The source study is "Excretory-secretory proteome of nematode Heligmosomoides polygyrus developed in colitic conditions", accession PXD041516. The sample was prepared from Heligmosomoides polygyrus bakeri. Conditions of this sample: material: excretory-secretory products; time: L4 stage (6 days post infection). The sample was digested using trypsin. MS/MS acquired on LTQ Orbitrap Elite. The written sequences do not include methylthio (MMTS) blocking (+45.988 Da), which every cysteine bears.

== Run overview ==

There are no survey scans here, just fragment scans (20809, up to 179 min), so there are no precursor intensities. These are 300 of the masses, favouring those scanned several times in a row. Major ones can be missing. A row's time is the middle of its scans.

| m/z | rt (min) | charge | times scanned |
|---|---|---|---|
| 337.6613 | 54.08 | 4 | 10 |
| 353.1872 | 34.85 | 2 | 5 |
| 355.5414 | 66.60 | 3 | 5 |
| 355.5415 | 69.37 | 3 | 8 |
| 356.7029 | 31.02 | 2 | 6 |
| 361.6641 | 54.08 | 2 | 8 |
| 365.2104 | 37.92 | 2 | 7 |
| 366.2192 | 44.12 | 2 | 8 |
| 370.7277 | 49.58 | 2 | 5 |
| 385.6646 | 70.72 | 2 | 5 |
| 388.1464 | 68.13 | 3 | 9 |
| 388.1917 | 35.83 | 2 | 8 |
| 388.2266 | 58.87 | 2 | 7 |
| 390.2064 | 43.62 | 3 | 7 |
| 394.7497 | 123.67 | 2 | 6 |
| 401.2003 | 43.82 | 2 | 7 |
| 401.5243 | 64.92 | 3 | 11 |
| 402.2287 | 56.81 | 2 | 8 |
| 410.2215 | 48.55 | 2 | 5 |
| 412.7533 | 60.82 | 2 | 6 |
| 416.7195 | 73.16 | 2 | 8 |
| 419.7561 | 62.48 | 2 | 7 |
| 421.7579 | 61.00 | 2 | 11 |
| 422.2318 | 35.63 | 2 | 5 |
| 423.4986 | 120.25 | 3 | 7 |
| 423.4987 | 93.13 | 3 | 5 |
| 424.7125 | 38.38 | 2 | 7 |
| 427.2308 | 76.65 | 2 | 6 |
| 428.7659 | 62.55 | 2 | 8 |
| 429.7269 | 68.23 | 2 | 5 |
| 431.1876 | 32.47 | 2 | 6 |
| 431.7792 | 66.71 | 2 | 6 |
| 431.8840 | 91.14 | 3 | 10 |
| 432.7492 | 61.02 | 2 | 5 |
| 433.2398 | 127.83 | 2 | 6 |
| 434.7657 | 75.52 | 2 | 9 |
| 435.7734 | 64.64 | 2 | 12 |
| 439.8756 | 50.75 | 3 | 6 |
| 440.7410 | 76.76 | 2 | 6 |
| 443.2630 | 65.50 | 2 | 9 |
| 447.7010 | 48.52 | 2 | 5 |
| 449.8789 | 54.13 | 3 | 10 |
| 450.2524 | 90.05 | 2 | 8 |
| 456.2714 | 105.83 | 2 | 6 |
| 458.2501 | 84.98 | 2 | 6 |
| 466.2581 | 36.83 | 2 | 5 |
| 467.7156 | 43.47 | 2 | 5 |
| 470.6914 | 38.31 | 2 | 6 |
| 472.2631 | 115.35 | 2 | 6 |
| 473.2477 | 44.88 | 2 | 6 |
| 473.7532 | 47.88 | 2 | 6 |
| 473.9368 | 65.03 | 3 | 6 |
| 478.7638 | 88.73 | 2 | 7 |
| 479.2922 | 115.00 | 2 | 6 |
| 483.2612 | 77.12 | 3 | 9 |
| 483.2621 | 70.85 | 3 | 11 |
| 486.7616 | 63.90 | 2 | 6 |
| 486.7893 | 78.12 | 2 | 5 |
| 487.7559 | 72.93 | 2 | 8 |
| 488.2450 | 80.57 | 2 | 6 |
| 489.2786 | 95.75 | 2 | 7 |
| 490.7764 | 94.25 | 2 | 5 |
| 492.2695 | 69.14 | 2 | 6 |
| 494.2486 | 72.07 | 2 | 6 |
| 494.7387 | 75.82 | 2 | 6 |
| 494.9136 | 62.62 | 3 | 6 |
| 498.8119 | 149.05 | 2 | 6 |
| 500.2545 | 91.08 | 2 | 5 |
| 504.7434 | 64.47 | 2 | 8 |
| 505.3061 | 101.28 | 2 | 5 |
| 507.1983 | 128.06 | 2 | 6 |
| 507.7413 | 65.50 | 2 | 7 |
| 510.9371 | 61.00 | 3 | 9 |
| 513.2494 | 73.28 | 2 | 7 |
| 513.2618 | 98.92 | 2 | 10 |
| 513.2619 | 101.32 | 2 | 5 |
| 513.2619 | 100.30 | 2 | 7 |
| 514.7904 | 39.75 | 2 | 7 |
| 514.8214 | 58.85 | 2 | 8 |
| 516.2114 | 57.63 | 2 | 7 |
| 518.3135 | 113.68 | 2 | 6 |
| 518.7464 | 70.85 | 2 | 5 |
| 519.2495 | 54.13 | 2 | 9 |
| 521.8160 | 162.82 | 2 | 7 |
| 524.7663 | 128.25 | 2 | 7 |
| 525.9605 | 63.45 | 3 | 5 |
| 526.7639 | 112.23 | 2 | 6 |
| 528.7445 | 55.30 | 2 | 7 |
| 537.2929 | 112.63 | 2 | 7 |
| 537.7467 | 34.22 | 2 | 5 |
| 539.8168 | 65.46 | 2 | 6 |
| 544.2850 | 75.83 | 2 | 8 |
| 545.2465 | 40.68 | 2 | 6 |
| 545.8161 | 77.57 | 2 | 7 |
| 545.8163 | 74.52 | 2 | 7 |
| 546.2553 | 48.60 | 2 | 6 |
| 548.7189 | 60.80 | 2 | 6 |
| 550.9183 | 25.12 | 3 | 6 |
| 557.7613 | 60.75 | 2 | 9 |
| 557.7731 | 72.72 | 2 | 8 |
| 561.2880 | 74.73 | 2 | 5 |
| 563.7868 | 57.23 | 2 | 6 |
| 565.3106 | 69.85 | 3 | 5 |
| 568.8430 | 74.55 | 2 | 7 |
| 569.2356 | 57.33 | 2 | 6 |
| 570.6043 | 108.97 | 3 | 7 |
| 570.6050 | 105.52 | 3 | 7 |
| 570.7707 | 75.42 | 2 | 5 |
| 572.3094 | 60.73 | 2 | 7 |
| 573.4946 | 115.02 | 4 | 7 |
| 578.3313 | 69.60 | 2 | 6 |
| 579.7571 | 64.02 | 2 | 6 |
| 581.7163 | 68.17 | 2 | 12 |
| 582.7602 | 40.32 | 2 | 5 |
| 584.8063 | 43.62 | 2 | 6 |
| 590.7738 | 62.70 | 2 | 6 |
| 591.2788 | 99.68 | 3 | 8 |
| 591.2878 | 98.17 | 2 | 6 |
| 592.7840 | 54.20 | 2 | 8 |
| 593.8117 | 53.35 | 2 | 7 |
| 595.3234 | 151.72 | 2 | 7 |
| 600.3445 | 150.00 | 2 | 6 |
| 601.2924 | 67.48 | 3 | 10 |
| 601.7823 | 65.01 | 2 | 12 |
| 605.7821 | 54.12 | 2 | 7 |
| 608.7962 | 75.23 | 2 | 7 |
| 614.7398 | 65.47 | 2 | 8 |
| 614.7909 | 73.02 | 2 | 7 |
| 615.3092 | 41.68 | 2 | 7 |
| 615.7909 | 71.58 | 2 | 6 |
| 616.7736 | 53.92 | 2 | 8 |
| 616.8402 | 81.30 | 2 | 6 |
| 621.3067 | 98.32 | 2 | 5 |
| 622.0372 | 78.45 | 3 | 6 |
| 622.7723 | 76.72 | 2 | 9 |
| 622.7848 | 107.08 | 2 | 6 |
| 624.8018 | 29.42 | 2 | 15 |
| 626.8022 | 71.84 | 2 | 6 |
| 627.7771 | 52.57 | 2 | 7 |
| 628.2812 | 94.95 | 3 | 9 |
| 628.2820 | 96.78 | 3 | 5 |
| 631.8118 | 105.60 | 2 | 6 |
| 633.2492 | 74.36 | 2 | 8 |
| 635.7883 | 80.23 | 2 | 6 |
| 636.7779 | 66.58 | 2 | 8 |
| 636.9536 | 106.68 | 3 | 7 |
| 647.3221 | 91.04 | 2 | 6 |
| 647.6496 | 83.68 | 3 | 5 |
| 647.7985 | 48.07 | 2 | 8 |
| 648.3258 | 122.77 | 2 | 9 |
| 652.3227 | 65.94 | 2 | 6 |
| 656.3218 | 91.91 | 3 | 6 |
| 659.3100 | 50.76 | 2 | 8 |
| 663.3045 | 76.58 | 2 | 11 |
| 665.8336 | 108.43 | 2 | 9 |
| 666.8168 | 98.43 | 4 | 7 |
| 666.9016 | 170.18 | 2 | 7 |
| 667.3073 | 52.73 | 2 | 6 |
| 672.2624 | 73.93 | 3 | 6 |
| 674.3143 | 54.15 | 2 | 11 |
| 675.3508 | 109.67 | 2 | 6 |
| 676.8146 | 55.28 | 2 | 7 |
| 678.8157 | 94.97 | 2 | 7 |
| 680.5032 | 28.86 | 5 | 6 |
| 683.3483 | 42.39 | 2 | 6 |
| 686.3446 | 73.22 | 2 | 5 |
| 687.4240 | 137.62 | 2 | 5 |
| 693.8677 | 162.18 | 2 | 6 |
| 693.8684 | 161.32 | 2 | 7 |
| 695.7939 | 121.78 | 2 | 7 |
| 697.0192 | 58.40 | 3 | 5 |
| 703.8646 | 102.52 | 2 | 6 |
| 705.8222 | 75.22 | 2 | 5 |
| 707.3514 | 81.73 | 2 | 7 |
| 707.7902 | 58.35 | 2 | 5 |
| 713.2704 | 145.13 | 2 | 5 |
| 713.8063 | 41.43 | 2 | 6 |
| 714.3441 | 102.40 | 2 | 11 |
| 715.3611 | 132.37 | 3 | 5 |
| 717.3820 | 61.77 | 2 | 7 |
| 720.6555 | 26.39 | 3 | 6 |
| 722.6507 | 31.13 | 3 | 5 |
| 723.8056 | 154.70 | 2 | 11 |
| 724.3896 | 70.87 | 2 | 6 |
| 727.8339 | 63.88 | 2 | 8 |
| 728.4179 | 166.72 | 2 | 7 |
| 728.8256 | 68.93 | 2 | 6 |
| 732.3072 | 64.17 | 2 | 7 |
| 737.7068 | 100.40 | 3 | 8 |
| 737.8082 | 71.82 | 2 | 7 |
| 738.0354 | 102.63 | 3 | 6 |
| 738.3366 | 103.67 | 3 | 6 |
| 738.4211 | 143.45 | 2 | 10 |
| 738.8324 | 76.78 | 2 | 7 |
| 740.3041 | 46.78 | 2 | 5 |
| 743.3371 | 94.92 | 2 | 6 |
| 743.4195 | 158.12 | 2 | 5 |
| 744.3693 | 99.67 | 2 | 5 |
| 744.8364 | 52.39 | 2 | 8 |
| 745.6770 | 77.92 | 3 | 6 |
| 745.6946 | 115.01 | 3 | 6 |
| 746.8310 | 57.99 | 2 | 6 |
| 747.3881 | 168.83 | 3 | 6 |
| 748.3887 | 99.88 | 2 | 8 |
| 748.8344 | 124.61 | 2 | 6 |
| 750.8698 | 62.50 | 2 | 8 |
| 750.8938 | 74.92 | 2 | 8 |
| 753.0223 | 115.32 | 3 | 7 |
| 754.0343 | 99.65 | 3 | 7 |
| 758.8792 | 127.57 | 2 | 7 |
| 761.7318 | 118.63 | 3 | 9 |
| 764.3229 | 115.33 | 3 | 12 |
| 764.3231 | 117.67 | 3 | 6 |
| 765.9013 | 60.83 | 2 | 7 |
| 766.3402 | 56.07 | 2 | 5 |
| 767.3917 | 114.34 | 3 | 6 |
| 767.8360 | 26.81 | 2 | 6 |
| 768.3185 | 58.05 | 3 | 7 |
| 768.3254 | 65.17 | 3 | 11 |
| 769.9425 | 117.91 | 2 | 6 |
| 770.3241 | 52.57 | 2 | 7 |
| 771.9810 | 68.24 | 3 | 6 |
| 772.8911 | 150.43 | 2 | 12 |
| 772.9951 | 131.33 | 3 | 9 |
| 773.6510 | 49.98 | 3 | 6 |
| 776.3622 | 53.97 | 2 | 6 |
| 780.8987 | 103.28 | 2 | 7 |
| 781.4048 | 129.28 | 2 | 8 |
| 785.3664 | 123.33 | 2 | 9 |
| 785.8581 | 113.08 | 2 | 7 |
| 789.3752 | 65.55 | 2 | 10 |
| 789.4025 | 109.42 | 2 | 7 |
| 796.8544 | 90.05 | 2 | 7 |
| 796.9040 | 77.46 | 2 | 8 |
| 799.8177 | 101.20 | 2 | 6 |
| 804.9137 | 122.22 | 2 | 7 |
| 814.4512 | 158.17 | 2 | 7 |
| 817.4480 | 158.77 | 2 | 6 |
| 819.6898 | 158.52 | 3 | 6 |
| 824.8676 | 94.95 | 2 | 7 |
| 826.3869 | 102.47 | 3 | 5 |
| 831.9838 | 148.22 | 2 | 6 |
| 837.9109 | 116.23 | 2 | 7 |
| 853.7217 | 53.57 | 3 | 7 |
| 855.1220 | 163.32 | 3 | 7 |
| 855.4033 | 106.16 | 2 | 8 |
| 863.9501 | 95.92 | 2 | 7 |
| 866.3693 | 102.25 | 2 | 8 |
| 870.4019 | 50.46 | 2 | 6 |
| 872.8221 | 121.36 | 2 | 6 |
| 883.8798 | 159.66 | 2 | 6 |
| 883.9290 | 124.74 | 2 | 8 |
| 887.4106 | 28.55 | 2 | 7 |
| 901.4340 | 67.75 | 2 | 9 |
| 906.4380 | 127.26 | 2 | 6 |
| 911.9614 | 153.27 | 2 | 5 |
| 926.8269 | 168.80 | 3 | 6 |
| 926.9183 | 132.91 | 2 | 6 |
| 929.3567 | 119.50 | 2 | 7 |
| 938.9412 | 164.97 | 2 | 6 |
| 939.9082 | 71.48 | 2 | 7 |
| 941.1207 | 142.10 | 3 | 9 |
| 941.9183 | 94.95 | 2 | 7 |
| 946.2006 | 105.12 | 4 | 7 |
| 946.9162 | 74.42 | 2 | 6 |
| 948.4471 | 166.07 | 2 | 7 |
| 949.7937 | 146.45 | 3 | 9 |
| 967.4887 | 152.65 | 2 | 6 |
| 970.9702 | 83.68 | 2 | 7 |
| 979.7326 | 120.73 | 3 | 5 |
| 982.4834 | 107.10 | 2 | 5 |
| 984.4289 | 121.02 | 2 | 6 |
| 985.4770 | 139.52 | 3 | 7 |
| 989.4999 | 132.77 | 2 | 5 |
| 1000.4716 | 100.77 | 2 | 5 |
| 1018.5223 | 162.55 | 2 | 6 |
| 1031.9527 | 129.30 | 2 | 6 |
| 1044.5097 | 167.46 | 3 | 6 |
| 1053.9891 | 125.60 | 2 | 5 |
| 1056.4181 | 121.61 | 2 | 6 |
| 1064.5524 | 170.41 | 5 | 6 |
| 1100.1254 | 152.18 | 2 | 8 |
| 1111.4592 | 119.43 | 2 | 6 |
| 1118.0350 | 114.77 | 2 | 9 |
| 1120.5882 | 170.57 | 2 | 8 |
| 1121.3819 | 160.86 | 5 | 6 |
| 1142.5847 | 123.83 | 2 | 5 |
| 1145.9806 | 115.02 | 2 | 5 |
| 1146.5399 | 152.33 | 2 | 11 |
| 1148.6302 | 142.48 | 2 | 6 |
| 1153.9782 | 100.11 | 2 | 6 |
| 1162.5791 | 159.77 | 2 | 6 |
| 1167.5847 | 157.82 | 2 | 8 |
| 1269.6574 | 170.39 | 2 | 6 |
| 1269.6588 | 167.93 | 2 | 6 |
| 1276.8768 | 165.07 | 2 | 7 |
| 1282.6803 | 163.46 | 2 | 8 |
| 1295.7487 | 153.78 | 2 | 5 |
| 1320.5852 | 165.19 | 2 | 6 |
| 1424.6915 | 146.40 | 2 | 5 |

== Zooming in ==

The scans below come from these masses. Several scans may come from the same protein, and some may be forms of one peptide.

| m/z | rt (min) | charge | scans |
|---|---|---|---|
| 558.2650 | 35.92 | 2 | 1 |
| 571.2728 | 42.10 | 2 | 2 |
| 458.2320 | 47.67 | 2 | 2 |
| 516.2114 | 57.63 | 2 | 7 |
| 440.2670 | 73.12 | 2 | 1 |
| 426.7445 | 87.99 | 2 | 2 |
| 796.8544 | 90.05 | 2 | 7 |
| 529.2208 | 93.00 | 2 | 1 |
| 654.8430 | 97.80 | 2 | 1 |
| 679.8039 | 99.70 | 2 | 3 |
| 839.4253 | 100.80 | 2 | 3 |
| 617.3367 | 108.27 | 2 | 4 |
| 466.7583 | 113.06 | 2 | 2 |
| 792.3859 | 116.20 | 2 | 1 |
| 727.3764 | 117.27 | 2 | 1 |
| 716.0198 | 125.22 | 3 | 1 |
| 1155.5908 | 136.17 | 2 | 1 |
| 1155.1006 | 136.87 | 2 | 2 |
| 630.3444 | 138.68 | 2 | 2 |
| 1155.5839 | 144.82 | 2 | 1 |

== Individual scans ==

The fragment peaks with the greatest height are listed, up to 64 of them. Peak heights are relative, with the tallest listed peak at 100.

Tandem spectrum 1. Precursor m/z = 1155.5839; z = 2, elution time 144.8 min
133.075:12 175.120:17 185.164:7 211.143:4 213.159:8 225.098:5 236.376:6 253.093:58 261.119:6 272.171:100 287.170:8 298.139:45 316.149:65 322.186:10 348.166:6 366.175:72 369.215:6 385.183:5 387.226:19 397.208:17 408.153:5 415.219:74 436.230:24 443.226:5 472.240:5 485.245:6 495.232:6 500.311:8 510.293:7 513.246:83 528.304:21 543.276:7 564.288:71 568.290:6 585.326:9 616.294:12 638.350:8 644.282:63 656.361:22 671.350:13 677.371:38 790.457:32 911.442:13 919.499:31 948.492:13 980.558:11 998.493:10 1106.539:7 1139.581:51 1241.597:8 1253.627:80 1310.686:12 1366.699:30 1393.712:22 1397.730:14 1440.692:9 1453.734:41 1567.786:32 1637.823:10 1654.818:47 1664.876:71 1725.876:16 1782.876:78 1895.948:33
Labelled peaks: 175.120 [y1] | 322.186 [y2] | 436.230 [y3] | 564.288 [y4] | 677.371 [y5] | 790.457 [y6] | 919.499 [y7] | 1139.581 [y9] | 1253.627 [y10] | 1366.699 [y11] | 1453.734 [y12] | 1567.786 [y13] | 1654.818 [y14] | 1725.876 [y15] | 1782.876 [y16] | 1895.948 [y17] | 948.492 [y17 2+] | 316.149 [b3] | 415.219 [b4] | 528.304 [b5] | 585.326 [b6] | 656.361 [b7] | 298.139 [b3-H2O] | 397.208 [b4-H2O] | 510.293 [b5-H2O] | 568.290 [b6-NH3] | 638.350 [b7-H2O] | 387.226 [a4] | 500.311 [a5] | 185.164 [int. LV-CO] | 213.159 [int. LV]
Putative peptide: N(deam)SLVIGASNSINGYELIQNFR
Confidence: 0.85
Other possibilities: another sequence or form (0.15)
Source protein: Carboxylic ester hydrolase (ACE-1, F6LW93)

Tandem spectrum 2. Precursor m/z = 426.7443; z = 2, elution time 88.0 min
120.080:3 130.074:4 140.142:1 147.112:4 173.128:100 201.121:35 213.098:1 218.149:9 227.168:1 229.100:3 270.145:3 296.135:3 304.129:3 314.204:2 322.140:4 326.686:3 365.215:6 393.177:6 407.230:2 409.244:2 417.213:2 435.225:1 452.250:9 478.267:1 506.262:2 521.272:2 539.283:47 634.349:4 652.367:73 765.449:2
Labelled peaks: 147.112 [y1] | 218.149 [y2] | 365.215 [y3] | 452.250 [y4] | 539.283 [y5] | 270.145 [y5 2+] | 652.367 [y6] | 326.686 [y6 2+] | 765.449 [y7] | 201.121 [b2] | 314.204 [b3] | 435.225 [y4-NH3] | 521.272 [y5-H2O] | 634.349 [y6-H2O] | 173.128 [a2] | 304.129 [int. SSF-H2O] | 322.140 [int. SSF] | 393.177 [int. SSFA] | 120.080 [immonium F]
Putative peptide: SLISSFAK
Confidence: 0.99
Source protein: Carboxylic ester hydrolase (ACE-1, F6LW93)

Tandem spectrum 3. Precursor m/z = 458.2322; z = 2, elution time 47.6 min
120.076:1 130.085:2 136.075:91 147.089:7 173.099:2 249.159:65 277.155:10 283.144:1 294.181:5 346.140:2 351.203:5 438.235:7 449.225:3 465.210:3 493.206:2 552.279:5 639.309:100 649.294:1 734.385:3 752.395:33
Labelled peaks: 294.181 [y2] | 351.203 [y3] | 438.235 [y4] | 552.279 [y5] | 639.309 [y6] | 752.395 [y7] | 277.155 [b2] | 130.085 [y1-NH3] | 734.385 [y7-H2O] | 249.159 [a2] | 449.225 [prec-H2O 2+] | 136.075 [immonium Y]
Putative peptide: YLSNSGFK
Confidence: 0.99
Source protein: Carboxylic ester hydrolase (ACE-1, F6LW93)

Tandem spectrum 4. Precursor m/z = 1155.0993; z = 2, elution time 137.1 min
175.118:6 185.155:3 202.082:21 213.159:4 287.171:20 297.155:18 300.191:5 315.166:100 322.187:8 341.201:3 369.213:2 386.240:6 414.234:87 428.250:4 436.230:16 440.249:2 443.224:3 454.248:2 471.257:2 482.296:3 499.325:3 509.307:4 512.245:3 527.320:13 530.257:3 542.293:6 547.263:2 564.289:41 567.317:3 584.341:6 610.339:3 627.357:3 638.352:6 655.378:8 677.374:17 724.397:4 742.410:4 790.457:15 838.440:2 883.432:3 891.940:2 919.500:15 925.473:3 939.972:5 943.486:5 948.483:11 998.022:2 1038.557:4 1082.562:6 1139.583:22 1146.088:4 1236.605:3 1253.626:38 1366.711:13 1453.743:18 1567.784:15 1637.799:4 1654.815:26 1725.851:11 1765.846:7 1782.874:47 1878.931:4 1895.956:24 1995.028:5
Compared with scan 1, the neutral mass is about 0.97 Da lighter. Recurring here: scan 1's y11, y12, y13, y14, y15, y16, y17 and y17 2+. Shifted by that mass: that scan's b7 to 655.378.
Labelled peaks: 175.118 [y1] | 322.187 [y2] | 436.230 [y3] | 564.289 [y4] | 677.374 [y5] | 790.457 [y6] | 919.500 [y7] | 1082.562 [y8] | 1139.583 [y9] | 1253.626 [y10] | 1366.711 [y11] | 1453.743 [y12] | 1567.784 [y13] | 1654.815 [y14] | 1725.851 [y15] | 1782.874 [y16] | 891.940 [y16 2+] | 1895.956 [y17] | 948.483 [y17 2+] | 1995.028 [y18] | 998.022 [y18 2+] | 202.082 [b2] | 315.166 [b3] | 414.234 [b4] | 527.320 [b5] | 584.341 [b6] | 655.378 [b7] | 742.410 [b8] | 943.486 [b10] | 547.263 [y4-NH3] | 1236.605 [y10-NH3] | 1637.799 [y14-NH3] | 1765.846 [y16-NH3] | 883.432 [y16-NH3 2+] | 1878.931 [y17-NH3] | 939.972 [y17-NH3 2+] | 297.155 [b3-H2O] | 509.307 [b5-H2O] | 567.317 [b6-NH3] | 638.352 [b7-NH3] | 724.397 [b8-H2O] | 838.440 [b9-H2O] | 925.473 [b10-H2O] | 1038.557 [b11-H2O] | 287.171 [a3] | 386.240 [a4] | 499.325 [a5] | 1146.088 [prec-H2O 2+] | 213.159 [int. LV] | 300.191 [int. SLV]
Putative peptide: NSLVIGASNSINGYELIQNFR
Confidence: 0.99
Source protein: Carboxylic ester hydrolase (ACE-1, F6LW93)

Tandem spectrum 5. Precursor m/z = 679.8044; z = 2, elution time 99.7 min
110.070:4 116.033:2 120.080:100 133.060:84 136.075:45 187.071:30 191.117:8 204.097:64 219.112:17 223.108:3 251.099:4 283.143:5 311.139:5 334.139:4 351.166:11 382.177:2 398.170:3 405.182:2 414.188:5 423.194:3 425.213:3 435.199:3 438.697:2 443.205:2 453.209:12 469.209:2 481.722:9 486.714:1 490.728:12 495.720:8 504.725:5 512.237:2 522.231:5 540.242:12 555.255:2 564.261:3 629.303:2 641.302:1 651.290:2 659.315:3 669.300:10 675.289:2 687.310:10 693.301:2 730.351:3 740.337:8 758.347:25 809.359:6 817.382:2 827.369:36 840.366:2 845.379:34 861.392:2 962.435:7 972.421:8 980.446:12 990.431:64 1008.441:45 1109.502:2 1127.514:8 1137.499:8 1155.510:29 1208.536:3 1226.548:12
Labelled peaks: 133.060 [y1] | 204.097 [y2] | 351.166 [y3] | 522.231 [y9 2+] | 453.209 [b4] | 540.242 [b5] | 687.310 [b6] | 758.347 [b7] | 845.379 [b8] | 423.194 [b8 2+] | 1008.441 [b9] | 504.725 [b9 2+] | 1155.510 [b10] | 1226.548 [b11] | 116.033 [y1-NH3] | 187.071 [y2-NH3] | 334.139 [y3-NH3] | 435.199 [b4-H2O] | 669.300 [b6-H2O] | 740.337 [b7-H2O] | 827.369 [b8-H2O] | 414.188 [b8-H2O 2+] | 990.431 [b9-H2O] | 495.720 [b9-H2O 2+] | 1137.499 [b10-H2O] | 1208.536 [b11-H2O] | 425.213 [a4] | 659.315 [a6] | 730.351 [a7] | 817.382 [a8] | 980.446 [a9] | 1127.514 [a10] | 191.117 [int. FA-CO] | 219.112 [int. FA] | 283.143 [int. YF-CO] | 311.139 [int. YF] | 382.177 [int. YFA] | 398.170 [int. SYF] | 443.205 [int. HSFA] | 469.209 [int. FASY] | 110.070 [immonium H] | 120.080 [immonium F] | 136.075 [immonium Y]
Putative peptide: ESVHSFASYFAN
Confidence: 0.99
Source protein: Carboxylic ester hydrolase (ACE-1, F6LW93)

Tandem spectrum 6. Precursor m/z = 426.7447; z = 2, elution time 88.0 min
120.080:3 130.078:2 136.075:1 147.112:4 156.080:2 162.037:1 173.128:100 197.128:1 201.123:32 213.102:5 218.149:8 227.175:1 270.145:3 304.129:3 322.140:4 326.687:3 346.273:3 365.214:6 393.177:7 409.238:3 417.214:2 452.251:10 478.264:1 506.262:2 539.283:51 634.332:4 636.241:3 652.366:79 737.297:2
Same precursor as scan 2 and at about the same time. The peaks in common include scan 2's y1, y2, y3, y4, y5, y5 2+, y6 and y6 2+.
Labelled peaks: 147.112 [y1] | 218.149 [y2] | 365.214 [y3] | 452.251 [y4] | 539.283 [y5] | 270.145 [y5 2+] | 652.366 [y6] | 326.687 [y6 2+] | 201.123 [b2] | 173.128 [a2] | 227.175 [int. LI] | 304.129 [int. SSF-H2O] | 322.140 [int. SSF] | 393.177 [int. SSFA] | 120.080 [immonium F]
Putative peptide: SLISSFAK
Confidence: 0.99
Source protein: Carboxylic ester hydrolase (ACE-1, F6LW93)

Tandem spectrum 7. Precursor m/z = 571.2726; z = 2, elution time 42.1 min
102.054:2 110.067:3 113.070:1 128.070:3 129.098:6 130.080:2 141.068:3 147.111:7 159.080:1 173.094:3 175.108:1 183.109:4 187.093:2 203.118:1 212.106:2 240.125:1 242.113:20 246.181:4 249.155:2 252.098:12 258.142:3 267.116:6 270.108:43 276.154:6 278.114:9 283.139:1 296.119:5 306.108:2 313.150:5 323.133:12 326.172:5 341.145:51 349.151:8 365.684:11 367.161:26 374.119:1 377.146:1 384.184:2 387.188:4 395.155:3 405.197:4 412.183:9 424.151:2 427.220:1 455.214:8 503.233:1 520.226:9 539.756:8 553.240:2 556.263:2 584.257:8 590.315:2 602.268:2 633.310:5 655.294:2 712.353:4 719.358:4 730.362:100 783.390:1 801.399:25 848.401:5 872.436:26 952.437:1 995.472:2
Labelled peaks: 147.111 [y1] | 276.154 [y2] | 405.197 [y3] | 520.226 [y4] | 633.310 [y5] | 730.362 [y6] | 365.684 [y6 2+] | 801.399 [y7] | 872.436 [y8] | 270.108 [b2] | 341.145 [b3] | 412.183 [b4] | 258.142 [y2-H2O] | 387.188 [y3-H2O] | 712.353 [y6-H2O] | 783.390 [y7-H2O] | 252.098 [b2-H2O] | 323.133 [b3-H2O] | 395.155 [b4-NH3] | 128.070 [a1] | 242.113 [a2] | 313.150 [a3] | 326.172 [int. PLD] | 374.119 [int. DEE] | 455.214 [int. PLDE] | 584.257 [int. PLDEE] | 102.054 [immonium E]
Putative peptide: (+26)-ENAAPLDEEK
Confidence: 0.85
Other possibilities: another sequence or form (0.15)
Source protein: Carboxylic ester hydrolase (ACE-1, F6LW93)

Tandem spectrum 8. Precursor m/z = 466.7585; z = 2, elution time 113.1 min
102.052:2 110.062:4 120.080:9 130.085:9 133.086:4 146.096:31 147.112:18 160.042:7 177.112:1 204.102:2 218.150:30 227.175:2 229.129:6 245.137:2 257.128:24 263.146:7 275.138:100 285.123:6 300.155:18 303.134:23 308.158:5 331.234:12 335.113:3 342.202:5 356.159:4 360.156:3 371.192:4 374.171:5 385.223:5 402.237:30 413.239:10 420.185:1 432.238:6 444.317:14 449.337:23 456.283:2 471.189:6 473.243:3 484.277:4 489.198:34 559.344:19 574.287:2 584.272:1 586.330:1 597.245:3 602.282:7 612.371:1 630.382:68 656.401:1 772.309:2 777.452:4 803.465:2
Labelled peaks: 147.112 [y1] | 218.150 [y2] | 331.234 [y3] | 444.317 [y4] | 559.344 [y5] | 630.382 [y6] | 777.452 [y7] | 303.134 [b2] | 374.171 [b3] | 489.198 [b4] | 602.282 [b5] | 130.085 [y1-NH3] | 612.371 [y6-H2O] | 285.123 [b2-H2O] | 356.159 [b3-H2O] | 471.189 [b4-H2O] | 584.272 [b5-H2O] | 275.138 [a2] | 574.287 [a5] | 227.175 [int. LL] | 300.155 [int. ADL] | 342.202 [int. DLL] | 413.239 [int. ADLL] | 120.080 [immonium F]
Putative peptide: (+26)-EFADLLAK
Confidence: 0.80
Other possibilities: another sequence or form (0.20)
Source protein: Carboxylic ester hydrolase (ACE-1, F6LW93), if the peptide is right

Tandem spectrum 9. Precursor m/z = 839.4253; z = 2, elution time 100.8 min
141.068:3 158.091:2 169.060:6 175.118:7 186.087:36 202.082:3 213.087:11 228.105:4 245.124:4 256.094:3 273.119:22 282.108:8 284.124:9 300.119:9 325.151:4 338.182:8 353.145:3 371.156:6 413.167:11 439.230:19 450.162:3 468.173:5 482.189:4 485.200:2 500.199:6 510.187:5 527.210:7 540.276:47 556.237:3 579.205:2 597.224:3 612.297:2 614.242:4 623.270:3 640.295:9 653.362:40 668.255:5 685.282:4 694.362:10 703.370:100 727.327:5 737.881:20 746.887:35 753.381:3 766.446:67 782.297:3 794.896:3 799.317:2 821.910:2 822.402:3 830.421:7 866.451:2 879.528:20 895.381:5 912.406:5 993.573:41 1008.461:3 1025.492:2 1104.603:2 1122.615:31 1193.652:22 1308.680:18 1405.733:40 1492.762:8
Labelled peaks: 175.118 [y1] | 338.182 [y2] | 439.230 [y3] | 540.276 [y4] | 653.362 [y5] | 766.446 [y6] | 879.528 [y7] | 993.573 [y8] | 1122.615 [y9] | 1193.652 [y10] | 1308.680 [y11] | 1405.733 [y12] | 703.370 [y12 2+] | 1492.762 [y13] | 746.887 [y13 2+] | 186.087 [b2] | 273.119 [b3] | 485.200 [b5] | 556.237 [b6] | 685.282 [b7] | 799.317 [b8] | 912.406 [b9] | 1025.492 [b10] | 1104.603 [y9-H2O] | 694.362 [y12-H2O 2+] | 737.881 [y13-H2O 2+] | 794.896 [y14-H2O 2+] | 169.060 [b2-NH3] | 256.094 [b3-NH3] | 353.145 [b4-NH3] | 468.173 [b5-NH3] | 668.255 [b7-NH3] | 782.297 [b8-NH3] | 895.381 [b9-NH3] | 1008.461 [b10-NH3] | 158.091 [a2] | 245.124 [a3] | 830.421 [prec-H2O 2+] | 202.082 [int. NS] | 213.087 [int. PD] | 282.108 [int. SPD-H2O] | 284.124 [int. PDA] | 300.119 [int. SPD] | 371.156 [int. SPDA] | 413.167 [int. PDAE] | 527.210 [int. PDAEN] | 640.295 [int. PDAENI]
Putative peptide: ANSPDAENILLTTYR
Confidence: 0.99
Source protein: Carboxylic ester hydrolase (ACE-1, F6LW93)

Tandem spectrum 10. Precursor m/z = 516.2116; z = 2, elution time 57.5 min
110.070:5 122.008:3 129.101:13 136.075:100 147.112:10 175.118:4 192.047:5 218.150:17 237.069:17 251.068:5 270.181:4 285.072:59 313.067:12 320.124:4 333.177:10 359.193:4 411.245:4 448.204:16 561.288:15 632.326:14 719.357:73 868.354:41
Labelled peaks: 147.112 [y1] | 218.150 [y2] | 333.177 [y3] | 448.204 [y4] | 561.288 [y5] | 632.326 [y6] | 719.357 [y7] | 868.354 [y8] | 313.067 [b2] | 129.101 [y1-H2O] | 285.072 [a2] | 136.075 [immonium Y]
Putative peptide: YCSAIDDAK
Confidence: 0.99
Source protein: Carboxylic ester hydrolase (ACE-1, F6LW93)

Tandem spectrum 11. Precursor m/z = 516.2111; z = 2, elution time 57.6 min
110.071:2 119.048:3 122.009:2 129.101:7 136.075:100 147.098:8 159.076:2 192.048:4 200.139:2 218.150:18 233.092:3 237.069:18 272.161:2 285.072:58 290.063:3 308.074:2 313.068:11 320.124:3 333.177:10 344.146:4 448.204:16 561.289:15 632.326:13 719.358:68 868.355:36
Same precursor as scan 10 and at about the same time. Recurring here: that scan's b2, y2, y3, y4, y5, y6, y7 and y8.
Labelled peaks: 218.150 [y2] | 333.177 [y3] | 448.204 [y4] | 561.289 [y5] | 632.326 [y6] | 719.358 [y7] | 868.355 [y8] | 313.068 [b2] | 129.101 [y1-H2O] | 200.139 [y2-H2O] | 285.072 [a2] | 159.076 [int. SA] | 272.161 [int. SAI] | 290.063 [int. CSA-H2O] | 308.074 [int. CSA] | 344.146 [int. IDD] | 136.075 [immonium Y]
Putative peptide: YCSAIDDAK
Confidence: 0.99
Source protein: Carboxylic ester hydrolase (ACE-1, F6LW93)

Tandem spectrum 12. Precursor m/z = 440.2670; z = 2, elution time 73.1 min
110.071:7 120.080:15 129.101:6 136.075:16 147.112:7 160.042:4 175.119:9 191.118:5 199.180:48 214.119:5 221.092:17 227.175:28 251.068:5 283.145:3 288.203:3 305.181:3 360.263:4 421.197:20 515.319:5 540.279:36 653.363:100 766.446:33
Against scan 9, this peptide measures about 798.32 Da lighter. Shared peaks include scan 9's y1, y4, y5 and y6. Moved by the same mass: scan 9's b10 to 227.175 (b2 here).
Labelled peaks: 175.119 [y1] | 540.279 [y4] | 653.363 [y5] | 766.446 [y6] | 227.175 [b2] | 199.180 [a2] | 136.075 [immonium Y]
Putative peptide: ILLTTYR
Confidence: 0.98
Source protein: Carboxylic ester hydrolase (ACE-1, F6LW93)

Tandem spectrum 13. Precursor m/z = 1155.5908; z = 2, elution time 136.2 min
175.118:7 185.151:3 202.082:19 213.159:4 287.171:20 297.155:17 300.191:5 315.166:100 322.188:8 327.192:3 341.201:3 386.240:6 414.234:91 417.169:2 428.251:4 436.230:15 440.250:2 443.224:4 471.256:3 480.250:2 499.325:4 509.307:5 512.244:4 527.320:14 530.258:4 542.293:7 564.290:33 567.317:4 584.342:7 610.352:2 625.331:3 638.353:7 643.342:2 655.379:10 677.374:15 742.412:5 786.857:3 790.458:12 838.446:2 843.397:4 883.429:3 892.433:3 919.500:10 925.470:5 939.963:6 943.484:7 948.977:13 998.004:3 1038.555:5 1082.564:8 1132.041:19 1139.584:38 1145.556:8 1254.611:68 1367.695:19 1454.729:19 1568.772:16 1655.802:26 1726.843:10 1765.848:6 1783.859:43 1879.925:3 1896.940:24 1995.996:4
The same precursor as scan 1, but 9 min earlier. A modification may sit on another residue here, which would move the fragments between the two sites. Shared peaks include that scan's y1, y2, y3, y4, y5, y6, y7 and y9.
Labelled peaks: 175.118 [y1] | 322.188 [y2] | 436.230 [y3] | 564.290 [y4] | 677.374 [y5] | 790.458 [y6] | 919.500 [y7] | 1082.564 [y8] | 1139.584 [y9] | 1254.611 [y10] | 1367.695 [y11] | 1454.729 [y12] | 1568.772 [y13] | 1655.802 [y14] | 1726.843 [y15] | 1783.859 [y16] | 892.433 [y16 2+] | 1896.940 [y17] | 948.977 [y17 2+] | 1995.996 [y18] | 202.082 [b2] | 315.166 [b3] | 414.234 [b4] | 527.320 [b5] | 584.342 [b6] | 655.379 [b7] | 742.412 [b8] | 943.484 [b10] | 1765.848 [y16-H2O] | 883.429 [y16-H2O 2+] | 1879.925 [y17-NH3] | 939.963 [y17-H2O 2+] | 297.155 [b3-H2O] | 509.307 [b5-H2O] | 567.317 [b6-NH3] | 638.353 [b7-NH3] | 838.446 [b9-H2O] | 925.470 [b10-H2O] | 1038.555 [b11-H2O] | 287.171 [a3] | 386.240 [a4] | 499.325 [a5] | 213.159 [int. LV] | 300.191 [int. SLV]
Putative peptide: NSLVIGASNSIN(deam)GYELIQNFR
Confidence: 0.99
Source protein: Carboxylic ester hydrolase (ACE-1, F6LW93)

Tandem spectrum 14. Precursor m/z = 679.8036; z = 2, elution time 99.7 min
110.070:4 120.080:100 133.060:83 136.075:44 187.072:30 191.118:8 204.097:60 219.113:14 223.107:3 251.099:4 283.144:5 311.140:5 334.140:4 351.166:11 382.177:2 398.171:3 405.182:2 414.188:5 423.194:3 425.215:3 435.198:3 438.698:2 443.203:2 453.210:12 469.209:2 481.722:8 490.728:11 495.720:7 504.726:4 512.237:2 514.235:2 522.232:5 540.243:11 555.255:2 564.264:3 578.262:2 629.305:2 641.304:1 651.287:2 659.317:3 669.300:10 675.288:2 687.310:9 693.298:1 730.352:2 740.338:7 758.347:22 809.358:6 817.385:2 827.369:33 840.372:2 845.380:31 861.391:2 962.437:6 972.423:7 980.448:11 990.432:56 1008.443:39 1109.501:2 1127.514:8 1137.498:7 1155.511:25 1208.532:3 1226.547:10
The same precursor as scan 5 and at about the same time. The peaks in common include scan 5's b9, b9 2+, b10, b11, y1, y2, y3 and y9 2+.
Labelled peaks: 133.060 [y1] | 204.097 [y2] | 351.166 [y3] | 514.235 [y4] | 522.232 [y9 2+] | 453.210 [b4] | 540.243 [b5] | 687.310 [b6] | 758.347 [b7] | 845.380 [b8] | 423.194 [b8 2+] | 1008.443 [b9] | 504.726 [b9 2+] | 1155.511 [b10] | 578.262 [b10 2+] | 1226.547 [b11] | 187.072 [y2-NH3] | 334.140 [y3-NH3] | 435.198 [b4-H2O] | 669.300 [b6-H2O] | 740.338 [b7-H2O] | 827.369 [b8-H2O] | 414.188 [b8-H2O 2+] | 990.432 [b9-H2O] | 495.720 [b9-H2O 2+] | 1137.498 [b10-H2O] | 1208.532 [b11-H2O] | 425.215 [a4] | 659.317 [a6] | 730.352 [a7] | 817.385 [a8] | 980.448 [a9] | 1127.514 [a10] | 191.118 [int. FA-CO] | 219.113 [int. FA] | 283.144 [int. YF-CO] | 311.140 [int. YF] | 382.177 [int. YFA] | 398.171 [int. SYF] | 443.203 [int. HSFA] | 469.209 [int. FASY] | 110.070 [immonium H] | 120.080 [immonium F] | 136.075 [immonium Y]
Putative peptide: ESVHSFASYFAN
Confidence: 0.99
Source protein: Carboxylic ester hydrolase (ACE-1, F6LW93)

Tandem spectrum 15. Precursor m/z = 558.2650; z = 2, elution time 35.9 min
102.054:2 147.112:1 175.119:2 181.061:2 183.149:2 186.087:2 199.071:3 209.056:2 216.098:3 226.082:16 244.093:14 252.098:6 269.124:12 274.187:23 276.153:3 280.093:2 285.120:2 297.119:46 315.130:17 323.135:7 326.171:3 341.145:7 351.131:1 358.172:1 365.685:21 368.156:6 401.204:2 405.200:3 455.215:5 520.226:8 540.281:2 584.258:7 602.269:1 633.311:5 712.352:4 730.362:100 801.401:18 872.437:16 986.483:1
Relative to scan 7, the neutral mass is about 26.02 Da lighter. The peaks in common include scan 7's y2, y3, y4, y5, y6, y6 2+, y7 and y8. Moved by the same mass: scan 7's b2 to 244.093, b3 to 315.130.
Labelled peaks: 147.112 [y1] | 276.153 [y2] | 405.200 [y3] | 520.226 [y4] | 633.311 [y5] | 730.362 [y6] | 365.685 [y6 2+] | 801.401 [y7] | 401.204 [y7 2+] | 872.437 [y8] | 986.483 [y9] | 244.093 [b2] | 315.130 [b3] | 712.352 [y6-H2O] | 226.082 [b2-H2O] | 297.119 [b3-H2O] | 368.156 [b4-H2O] | 102.054 [a1] | 216.098 [a2] | 186.087 [int. NA] | 326.171 [int. PLD] | 455.215 [int. PLDE] | 584.258 [int. PLDEE]
Putative peptide: ENAAPLDEEK
Confidence: 0.99
Source protein: Carboxylic ester hydrolase (ACE-1, F6LW93)

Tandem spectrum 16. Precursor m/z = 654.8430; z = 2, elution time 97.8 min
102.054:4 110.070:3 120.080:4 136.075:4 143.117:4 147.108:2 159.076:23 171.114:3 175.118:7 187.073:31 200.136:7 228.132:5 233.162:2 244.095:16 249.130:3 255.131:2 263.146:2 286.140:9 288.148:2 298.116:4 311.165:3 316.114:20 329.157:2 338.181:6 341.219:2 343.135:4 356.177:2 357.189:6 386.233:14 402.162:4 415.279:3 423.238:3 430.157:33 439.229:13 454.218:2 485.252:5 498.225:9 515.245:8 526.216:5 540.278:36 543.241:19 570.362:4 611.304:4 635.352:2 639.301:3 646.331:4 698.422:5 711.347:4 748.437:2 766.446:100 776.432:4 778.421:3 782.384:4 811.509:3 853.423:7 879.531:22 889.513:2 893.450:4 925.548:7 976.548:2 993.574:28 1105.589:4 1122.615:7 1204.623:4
Compared with scan 9, the neutral mass is about 369.16 Da lighter. Recurring here: scan 9's y1, y2, y3, y4, y6, y7, y8 and y9. Shifted by that mass: scan 9's b6 to 187.073 (b2 here), b7 to 316.114 (b3 here), b8 to 430.157 (b4 here), b9 to 543.241 (b5 here).
Labelled peaks: 175.118 [y1] | 338.181 [y2] | 439.229 [y3] | 540.278 [y4] | 766.446 [y6] | 879.531 [y7] | 993.574 [y8] | 1122.615 [y9] | 187.073 [b2] | 316.114 [b3] | 430.157 [b4] | 543.241 [b5] | 635.352 [y5-H2O] | 748.437 [y6-H2O] | 976.548 [y8-NH3] | 1105.589 [y9-NH3] | 526.216 [b5-NH3] | 639.301 [b6-NH3] | 853.423 [b8-NH3] | 159.076 [a2] | 402.162 [a4] | 515.245 [a5] | 646.331 [prec-NH3 2+] | 228.132 [int. NI] | 244.095 [int. EN] | 341.219 [int. NIL] | 102.054 [immonium E] | 136.075 [immonium Y]
Putative peptide: DAENILLTTYR
Confidence: 0.99
Source protein: Carboxylic ester hydrolase (ACE-1, F6LW93)

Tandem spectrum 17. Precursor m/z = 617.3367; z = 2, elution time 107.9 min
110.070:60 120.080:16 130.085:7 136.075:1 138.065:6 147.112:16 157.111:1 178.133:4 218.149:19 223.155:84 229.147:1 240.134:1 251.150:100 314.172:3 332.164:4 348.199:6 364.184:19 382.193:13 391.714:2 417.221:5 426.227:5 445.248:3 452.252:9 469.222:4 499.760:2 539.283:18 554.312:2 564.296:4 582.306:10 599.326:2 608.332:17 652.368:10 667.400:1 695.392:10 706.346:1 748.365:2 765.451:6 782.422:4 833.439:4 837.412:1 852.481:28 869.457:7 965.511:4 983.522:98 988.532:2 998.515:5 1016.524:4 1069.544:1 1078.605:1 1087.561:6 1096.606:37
Relative to scan 6, the neutral mass is about 381.18 Da heavier. Recurring here: scan 6's y1, y2, y4, y5 and y6. Shifted by that mass: scan 6's b2 to 582.306 (b5 here).
Labelled peaks: 147.112 [y1] | 218.149 [y2] | 452.252 [y4] | 539.283 [y5] | 652.368 [y6] | 765.451 [y7] | 852.481 [y8] | 983.522 [y9] | 1096.606 [y10] | 251.150 [b2] | 382.193 [b3] | 469.222 [b4] | 582.306 [b5] | 695.392 [b6] | 348.199 [b6 2+] | 782.422 [b7] | 391.714 [b7 2+] | 869.457 [b8] | 1016.524 [b9] | 1087.561 [b10] | 130.085 [y1-NH3] | 965.511 [y9-H2O] | 1078.605 [y10-H2O] | 364.184 [b3-H2O] | 564.296 [b5-H2O] | 426.227 [b8-H2O 2+] | 998.515 [b9-H2O] | 499.760 [b9-H2O 2+] | 1069.544 [b10-H2O] | 223.155 [a2] | 554.312 [a5] | 667.400 [a6] | 988.532 [a9] | 608.332 [prec-H2O 2+] | 332.164 [int. LMS] | 445.248 [int. LMSL] | 110.070 [immonium H] | 120.080 [immonium F]
Putative peptide: HLMSLISSFAK
Confidence: 0.99
Source protein: Carboxylic ester hydrolase (ACE-1, F6LW93)

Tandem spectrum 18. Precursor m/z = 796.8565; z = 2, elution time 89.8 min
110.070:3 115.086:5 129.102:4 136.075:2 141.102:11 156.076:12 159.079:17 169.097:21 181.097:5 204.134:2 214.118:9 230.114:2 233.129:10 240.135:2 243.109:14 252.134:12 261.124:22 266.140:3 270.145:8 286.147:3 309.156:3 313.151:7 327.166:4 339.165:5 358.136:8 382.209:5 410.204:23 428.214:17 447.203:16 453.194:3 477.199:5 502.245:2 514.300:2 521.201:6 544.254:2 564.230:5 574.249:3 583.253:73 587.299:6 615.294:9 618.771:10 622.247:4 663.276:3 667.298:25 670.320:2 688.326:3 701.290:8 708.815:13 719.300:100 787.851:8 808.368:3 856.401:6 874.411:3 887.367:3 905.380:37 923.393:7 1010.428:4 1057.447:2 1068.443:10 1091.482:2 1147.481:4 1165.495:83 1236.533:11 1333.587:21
Labelled peaks: 156.076 [y1] | 243.109 [y2] | 358.136 [y3] | 521.201 [y4] | 622.247 [y5] | 719.300 [y6] | 905.380 [y7] | 453.194 [y7 2+] | 1068.443 [y8] | 1165.495 [y9] | 583.253 [y9 2+] | 1236.533 [y10] | 618.771 [y10 2+] | 1333.587 [y11] | 667.298 [y11 2+] | 159.079 [b2] | 428.214 [b5] | 688.326 [b7] | 874.411 [b8] | 701.290 [y6-H2O] | 887.367 [y7-H2O] | 1147.481 [y9-H2O] | 574.249 [y9-H2O 2+] | 708.815 [y12-H2O 2+] | 339.165 [b4-H2O] | 410.204 [b5-H2O] | 670.320 [b7-H2O] | 856.401 [b8-H2O] | 787.851 [prec-H2O 2+] | 141.102 [int. PA-CO] | 169.097 [int. PA] | 233.129 [int. PY-CO] | 252.134 [int. TPA-H2O] | 261.124 [int. PY] | 270.145 [int. TPA] | 327.166 [int. GTPA] | 447.203 [int. PYW] | 477.199 [int. PTYD] | 544.254 [int. PYWP] | 564.230 [int. PTYDS] | 615.294 [int. PAPYW] | 808.368 [int. PYWPTY] | 110.070 [immonium H] | 136.075 [immonium Y]
Putative peptide: TGTPAPYWPTYDSH
Confidence: 0.99
Source protein: Carboxylic ester hydrolase (ACE-1, F6LW93)

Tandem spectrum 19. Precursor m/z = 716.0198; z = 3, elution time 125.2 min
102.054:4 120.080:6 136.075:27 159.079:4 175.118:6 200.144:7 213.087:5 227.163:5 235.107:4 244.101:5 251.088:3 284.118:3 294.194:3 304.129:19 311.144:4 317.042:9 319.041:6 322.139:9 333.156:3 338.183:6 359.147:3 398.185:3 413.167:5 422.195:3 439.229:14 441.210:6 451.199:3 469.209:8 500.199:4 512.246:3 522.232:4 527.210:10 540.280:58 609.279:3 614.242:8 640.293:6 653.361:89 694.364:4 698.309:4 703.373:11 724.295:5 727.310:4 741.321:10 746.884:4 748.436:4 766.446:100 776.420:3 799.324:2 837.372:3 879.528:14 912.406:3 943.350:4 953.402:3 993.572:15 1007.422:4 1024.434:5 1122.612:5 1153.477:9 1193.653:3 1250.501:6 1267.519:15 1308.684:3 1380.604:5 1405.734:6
Relative to scan 9, the neutral mass is about 468.20 Da heavier. Shared peaks include that scan's y7, y8, y9, y10, y11, y12, y12 2+ and y13 2+. Shifted by that mass: scan 9's b3 to 741.321 (b7 here), b5 to 953.402 (b9 here), b6 to 1024.434 (b10 here), b7 to 1153.477 (b11 here), b8 to 1267.519 (b12 here).
Labelled peaks: 175.118 [y1] | 338.183 [y2] | 439.229 [y3] | 540.280 [y4] | 653.361 [y5] | 766.446 [y6] | 879.528 [y7] | 993.572 [y8] | 1122.612 [y9] | 1193.653 [y10] | 1308.684 [y11] | 1405.734 [y12] | 703.373 [y12 2+] | 746.884 [y13 2+] | 159.079 [b2] | 322.139 [b3] | 469.209 [b4] | 741.321 [b7] | 953.402 [b9] | 1024.434 [b10] | 1153.477 [b11] | 1267.519 [b12] | 1380.604 [b13] | 748.436 [y6-H2O] | 694.364 [y12-H2O 2+] | 304.129 [b3-H2O] | 451.199 [b4-H2O] | 522.232 [b5-H2O] | 724.295 [b7-NH3] | 1250.501 [b12-NH3] | 441.210 [a4] | 213.087 [int. PD] | 333.156 [int. FAN] | 413.167 [int. PDAE] | 527.210 [int. PDAEN] | 640.293 [int. PDAENI] | 102.054 [immonium E] | 120.080 [immonium F] | 136.075 [immonium Y]
Putative peptide: ASYFANSPDAENILLTTYR
Confidence: 0.99
Source protein: Carboxylic ester hydrolase (ACE-1, F6LW93)

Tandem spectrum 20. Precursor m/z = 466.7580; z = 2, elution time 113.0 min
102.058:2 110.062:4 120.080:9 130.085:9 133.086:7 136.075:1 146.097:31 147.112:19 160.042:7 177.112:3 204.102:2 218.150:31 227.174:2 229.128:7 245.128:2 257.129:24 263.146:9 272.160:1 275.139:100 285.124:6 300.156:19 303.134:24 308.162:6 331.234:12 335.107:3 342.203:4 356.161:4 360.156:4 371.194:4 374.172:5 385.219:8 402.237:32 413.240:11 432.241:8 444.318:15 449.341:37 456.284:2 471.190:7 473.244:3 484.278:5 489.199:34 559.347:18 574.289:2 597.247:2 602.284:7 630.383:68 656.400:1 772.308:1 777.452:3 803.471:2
Labelled peaks: 147.112 [y1] | 218.150 [y2] | 331.234 [y3] | 444.318 [y4] | 559.347 [y5] | 630.383 [y6] | 777.452 [y7] | 303.134 [b2] | 374.172 [b3] | 489.199 [b4] | 602.284 [b5] | 130.085 [y1-NH3] | 285.124 [b2-H2O] | 356.161 [b3-H2O] | 471.190 [b4-H2O] | 275.139 [a2] | 574.289 [a5] | 227.174 [int. LL] | 300.156 [int. ADL] | 342.203 [int. DLL] | 413.240 [int. ADLL] | 120.080 [immonium F]
Putative peptide: (+26)-EFADLLAK
Confidence: 0.85
Other possibilities: another sequence or form (0.15)
Source protein: Carboxylic ester hydrolase (ACE-1, F6LW93)

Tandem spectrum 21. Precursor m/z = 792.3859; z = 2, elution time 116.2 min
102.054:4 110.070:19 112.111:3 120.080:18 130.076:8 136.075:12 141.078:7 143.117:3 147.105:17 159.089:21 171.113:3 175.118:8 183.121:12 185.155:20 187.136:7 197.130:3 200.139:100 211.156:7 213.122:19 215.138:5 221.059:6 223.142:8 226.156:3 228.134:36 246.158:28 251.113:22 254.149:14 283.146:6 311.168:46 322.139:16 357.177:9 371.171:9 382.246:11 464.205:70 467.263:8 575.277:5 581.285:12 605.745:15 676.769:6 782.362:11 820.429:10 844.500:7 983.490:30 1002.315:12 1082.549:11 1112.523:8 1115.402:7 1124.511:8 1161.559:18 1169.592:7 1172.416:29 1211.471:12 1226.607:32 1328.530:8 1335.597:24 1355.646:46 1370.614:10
Labelled peaks: 820.429 [y6] | 983.490 [y7] | 1082.549 [y8] | 1169.592 [y9] | 1226.607 [y10] | 1355.646 [y11] | 228.134 [b2] | 357.177 [b3] | 200.139 [a2] | 102.054 [immonium E] | 120.080 [immonium F] | 136.075 [immonium Y]
Putative peptide: NIEGSVYTYYFVK selected as M+1
Confidence: 0.90
Source protein: Carboxylic ester hydrolase (ACE-1, F6LW93)

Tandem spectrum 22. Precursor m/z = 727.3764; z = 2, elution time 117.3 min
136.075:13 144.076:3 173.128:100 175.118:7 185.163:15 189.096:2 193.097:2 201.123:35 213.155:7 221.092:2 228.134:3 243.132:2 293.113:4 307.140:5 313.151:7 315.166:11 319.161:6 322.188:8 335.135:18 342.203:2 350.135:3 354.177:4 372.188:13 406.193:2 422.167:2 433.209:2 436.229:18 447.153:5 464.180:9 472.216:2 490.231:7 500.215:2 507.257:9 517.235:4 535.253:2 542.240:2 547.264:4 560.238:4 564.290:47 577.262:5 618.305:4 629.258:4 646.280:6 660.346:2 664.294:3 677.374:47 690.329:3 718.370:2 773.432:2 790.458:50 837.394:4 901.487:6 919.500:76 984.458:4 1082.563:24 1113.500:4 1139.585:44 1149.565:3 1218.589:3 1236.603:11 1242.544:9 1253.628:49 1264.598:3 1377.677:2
Relative to scan 4, this peptide measures about 855.45 Da lighter. Recurring here: scan 4's y3, y4, y5, y6, y7, y8, y9 and y10.
Labelled peaks: 175.118 [y1] | 322.188 [y2] | 436.229 [y3] | 564.290 [y4] | 677.374 [y5] | 790.458 [y6] | 919.500 [y7] | 1082.563 [y8] | 1139.585 [y9] | 1253.628 [y10] | 201.123 [b2] | 315.166 [b3] | 372.188 [b4] | 535.253 [b5] | 664.294 [b6] | 547.264 [y4-NH3] | 660.346 [y5-NH3] | 773.432 [y6-NH3] | 901.487 [y7-H2O] | 1236.603 [y10-NH3] | 354.177 [b4-H2O] | 517.235 [b5-H2O] | 646.280 [b6-H2O] | 173.128 [a2] | 507.257 [a5] | 718.370 [prec-H2O 2+] | 193.097 [int. GY-CO] | 221.092 [int. GY] | 228.134 [int. IN] | 243.132 [int. EL] | 293.113 [int. YE] | 335.135 [int. NGY] | 350.135 [int. GYE] | 464.180 [int. NGYE] | 136.075 [immonium Y]
Putative peptide: SINGYELIQNFR
Confidence: 0.99
Source protein: Carboxylic ester hydrolase (ACE-1, F6LW93)

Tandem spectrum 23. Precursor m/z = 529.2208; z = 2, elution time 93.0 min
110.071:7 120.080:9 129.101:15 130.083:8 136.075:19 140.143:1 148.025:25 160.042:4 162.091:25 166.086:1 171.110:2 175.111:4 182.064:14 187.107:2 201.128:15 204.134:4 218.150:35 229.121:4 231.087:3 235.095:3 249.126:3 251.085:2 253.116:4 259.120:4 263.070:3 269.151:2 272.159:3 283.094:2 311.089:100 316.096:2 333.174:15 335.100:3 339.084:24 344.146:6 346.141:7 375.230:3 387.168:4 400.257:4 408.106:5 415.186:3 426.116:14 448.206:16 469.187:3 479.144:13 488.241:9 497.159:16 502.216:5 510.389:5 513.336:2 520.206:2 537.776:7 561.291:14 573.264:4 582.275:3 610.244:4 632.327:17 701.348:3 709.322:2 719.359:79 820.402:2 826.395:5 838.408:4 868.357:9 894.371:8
Relative to scan 10, this peptide measures about 26.02 Da heavier. Recurring here: scan 10's y2, y3, y4, y5, y6, y7 and y8. Shifted by that mass: scan 10's b2 to 339.084.
Labelled peaks: 218.150 [y2] | 333.174 [y3] | 448.206 [y4] | 561.291 [y5] | 632.327 [y6] | 719.359 [y7] | 868.357 [y8] | 339.084 [b2] | 426.116 [b3] | 497.159 [b4] | 610.244 [b5] | 701.348 [y7-H2O] | 408.106 [b3-H2O] | 479.144 [b4-H2O] | 162.091 [a1] | 311.089 [a2] | 229.121 [int. ID] | 272.159 [int. SAI] | 344.146 [int. IDD] | 415.186 [int. AIDD] | 136.075 [immonium Y]
Putative peptide: (+26)-YCSAIDDAK
Confidence: 0.90
Source protein: Carboxylic ester hydrolase (ACE-1, F6LW93)

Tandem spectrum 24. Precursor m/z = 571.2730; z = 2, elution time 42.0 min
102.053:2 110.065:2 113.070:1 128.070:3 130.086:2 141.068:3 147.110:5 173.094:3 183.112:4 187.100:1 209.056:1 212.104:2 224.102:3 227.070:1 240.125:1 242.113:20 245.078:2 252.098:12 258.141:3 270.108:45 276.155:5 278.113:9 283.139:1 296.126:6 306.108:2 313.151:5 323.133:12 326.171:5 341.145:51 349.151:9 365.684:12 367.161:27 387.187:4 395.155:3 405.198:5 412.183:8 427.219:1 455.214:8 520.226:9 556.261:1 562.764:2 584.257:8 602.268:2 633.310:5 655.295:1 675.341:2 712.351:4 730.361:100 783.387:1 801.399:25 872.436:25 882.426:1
The same precursor as scan 7 and at about the same time. Recurring here: that scan's y2, y3, y4, y5, y6, y6 2+, y7 and y8.
Labelled peaks: 147.110 [y1] | 276.155 [y2] | 405.198 [y3] | 520.226 [y4] | 633.310 [y5] | 730.361 [y6] | 365.684 [y6 2+] | 801.399 [y7] | 872.436 [y8] | 270.108 [b2] | 341.145 [b3] | 412.183 [b4] | 130.086 [y1-NH3] | 258.141 [y2-H2O] | 387.187 [y3-H2O] | 712.351 [y6-H2O] | 783.387 [y7-H2O] | 252.098 [b2-H2O] | 323.133 [b3-H2O] | 395.155 [b4-NH3] | 128.070 [a1] | 242.113 [a2] | 313.151 [a3] | 562.764 [prec-NH3 2+] | 245.078 [int. DE] | 326.171 [int. PLD] | 455.214 [int. PLDE] | 584.257 [int. PLDEE] | 102.053 [immonium E]
Putative peptide: (+26)-ENAAPLDEEK
Confidence: 0.90
Source protein: Carboxylic ester hydrolase (ACE-1, F6LW93)

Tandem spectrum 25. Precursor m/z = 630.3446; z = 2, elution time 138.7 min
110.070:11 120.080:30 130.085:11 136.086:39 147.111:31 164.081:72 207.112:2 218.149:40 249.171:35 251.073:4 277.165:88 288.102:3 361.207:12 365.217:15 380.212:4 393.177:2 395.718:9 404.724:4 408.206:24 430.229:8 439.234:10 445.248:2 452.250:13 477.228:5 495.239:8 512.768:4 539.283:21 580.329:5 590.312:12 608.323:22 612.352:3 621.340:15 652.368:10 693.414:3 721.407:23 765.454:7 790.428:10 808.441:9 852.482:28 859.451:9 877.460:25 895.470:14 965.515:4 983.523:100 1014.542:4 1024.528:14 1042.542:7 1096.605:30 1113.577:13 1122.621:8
Against scan 17, the neutral mass is about 26.02 Da heavier. Recurring here: that scan's y2, y4, y5, y6, y7, y8, y9 and y10. Moved by the same mass: that scan's b2 to 277.165, b3 to 408.206, b4 to 495.239, b5 to 608.323, b6 to 721.407.
Labelled peaks: 147.111 [y1] | 218.149 [y2] | 365.217 [y3] | 452.250 [y4] | 539.283 [y5] | 652.368 [y6] | 765.454 [y7] | 852.482 [y8] | 983.523 [y9] | 1096.605 [y10] | 164.081 [b1] | 277.165 [b2] | 408.206 [b3] | 495.239 [b4] | 608.323 [b5] | 721.407 [b6] | 361.207 [b6 2+] | 808.441 [b7] | 404.724 [b7 2+] | 895.470 [b8] | 1042.542 [b9] | 1113.577 [b10] | 130.085 [y1-NH3] | 965.515 [y9-H2O] | 477.228 [b4-H2O] | 590.312 [b5-H2O] | 790.428 [b7-H2O] | 395.718 [b7-H2O 2+] | 877.460 [b8-H2O] | 439.234 [b8-H2O 2+] | 1024.528 [b9-H2O] | 512.768 [b9-H2O 2+] | 136.086 [a1] | 249.171 [a2] | 380.212 [a3] | 580.329 [a5] | 693.414 [a6] | 1014.542 [a9] | 621.340 [prec-H2O 2+] | 393.177 [int. SSFA] | 445.248 [int. LMSL] | 110.070 [immonium H] | 120.080 [immonium F]
Putative peptide: (+26)-HLMSLISSFAK
Confidence: 0.70
Other possibilities: another sequence or form (0.30)
Source protein: Carboxylic ester hydrolase (ACE-1, F6LW93), if the peptide is right

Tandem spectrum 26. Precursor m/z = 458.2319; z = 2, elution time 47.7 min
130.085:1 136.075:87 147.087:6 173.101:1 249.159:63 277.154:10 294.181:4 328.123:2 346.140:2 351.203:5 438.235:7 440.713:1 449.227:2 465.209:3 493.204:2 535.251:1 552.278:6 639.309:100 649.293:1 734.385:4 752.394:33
The same precursor as scan 3 and at about the same time. The peaks in common include scan 3's b2, y2, y3, y4, y5, y6 and y7.
Labelled peaks: 294.181 [y2] | 351.203 [y3] | 438.235 [y4] | 552.278 [y5] | 639.309 [y6] | 752.394 [y7] | 277.154 [b2] | 130.085 [y1-NH3] | 535.251 [y5-NH3] | 734.385 [y7-H2O] | 249.159 [a2] | 449.227 [prec-H2O 2+] | 136.075 [immonium Y]
Putative peptide: YLSNSGFK
Confidence: 0.99
Source protein: Carboxylic ester hydrolase (ACE-1, F6LW93)

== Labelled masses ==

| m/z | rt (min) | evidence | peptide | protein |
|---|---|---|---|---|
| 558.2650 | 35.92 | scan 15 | ENAAPLDEEK | ACE-1 |
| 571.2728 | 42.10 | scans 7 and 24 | (+26)-ENAAPLDEEK | ACE-1 |
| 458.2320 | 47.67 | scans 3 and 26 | YLSNSGFK | ACE-1 |
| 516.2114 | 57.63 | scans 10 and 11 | YCSAIDDAK | ACE-1 |
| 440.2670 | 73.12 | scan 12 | ILLTTYR | ACE-1 |
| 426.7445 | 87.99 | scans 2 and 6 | SLISSFAK | ACE-1 |
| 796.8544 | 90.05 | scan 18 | TGTPAPYWPTYDSH | ACE-1 |
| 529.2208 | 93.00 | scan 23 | (+26)-YCSAIDDAK | ACE-1 |
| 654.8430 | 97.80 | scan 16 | DAENILLTTYR | ACE-1 |
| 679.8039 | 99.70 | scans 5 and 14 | ESVHSFASYFAN | ACE-1 |
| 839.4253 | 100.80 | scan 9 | ANSPDAENILLTTYR | ACE-1 |
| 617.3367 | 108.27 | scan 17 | HLMSLISSFAK | ACE-1 |
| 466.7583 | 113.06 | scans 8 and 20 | (+26)-EFADLLAK | ACE-1 |
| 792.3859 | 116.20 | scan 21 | NIEGSVYTYYFVK selected as M+1 | ACE-1 |
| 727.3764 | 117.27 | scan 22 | SINGYELIQNFR | ACE-1 |
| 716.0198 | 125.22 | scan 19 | ASYFANSPDAENILLTTYR | ACE-1 |
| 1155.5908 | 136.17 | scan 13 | NSLVIGASNSIN(deam)GYELIQNFR | ACE-1 |
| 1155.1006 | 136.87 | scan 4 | NSLVIGASNSINGYELIQNFR | ACE-1 |
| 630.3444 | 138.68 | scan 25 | (+26)-HLMSLISSFAK (uncertain) | ACE-1, if the peptide is right |
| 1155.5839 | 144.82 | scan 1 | N(deam)SLVIGASNSINGYELIQNFR | ACE-1 |

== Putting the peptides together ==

- Scans 1, 2, 3, 4, 5, 6, 7, 9, 10, 11, 12, 13, 14, 15, 16, 17, 18, 19, 20, 21, 22, 23, 24 and 26: 15 peptides of Carboxylic ester hydrolase (ACE-1, F6LW93). These scans cover residues 361-368, 379-388, 391-415, 446-466, 513-537, 540-560 and 563-571 of its 580 residues. Scans 8 and 25 may belong here too.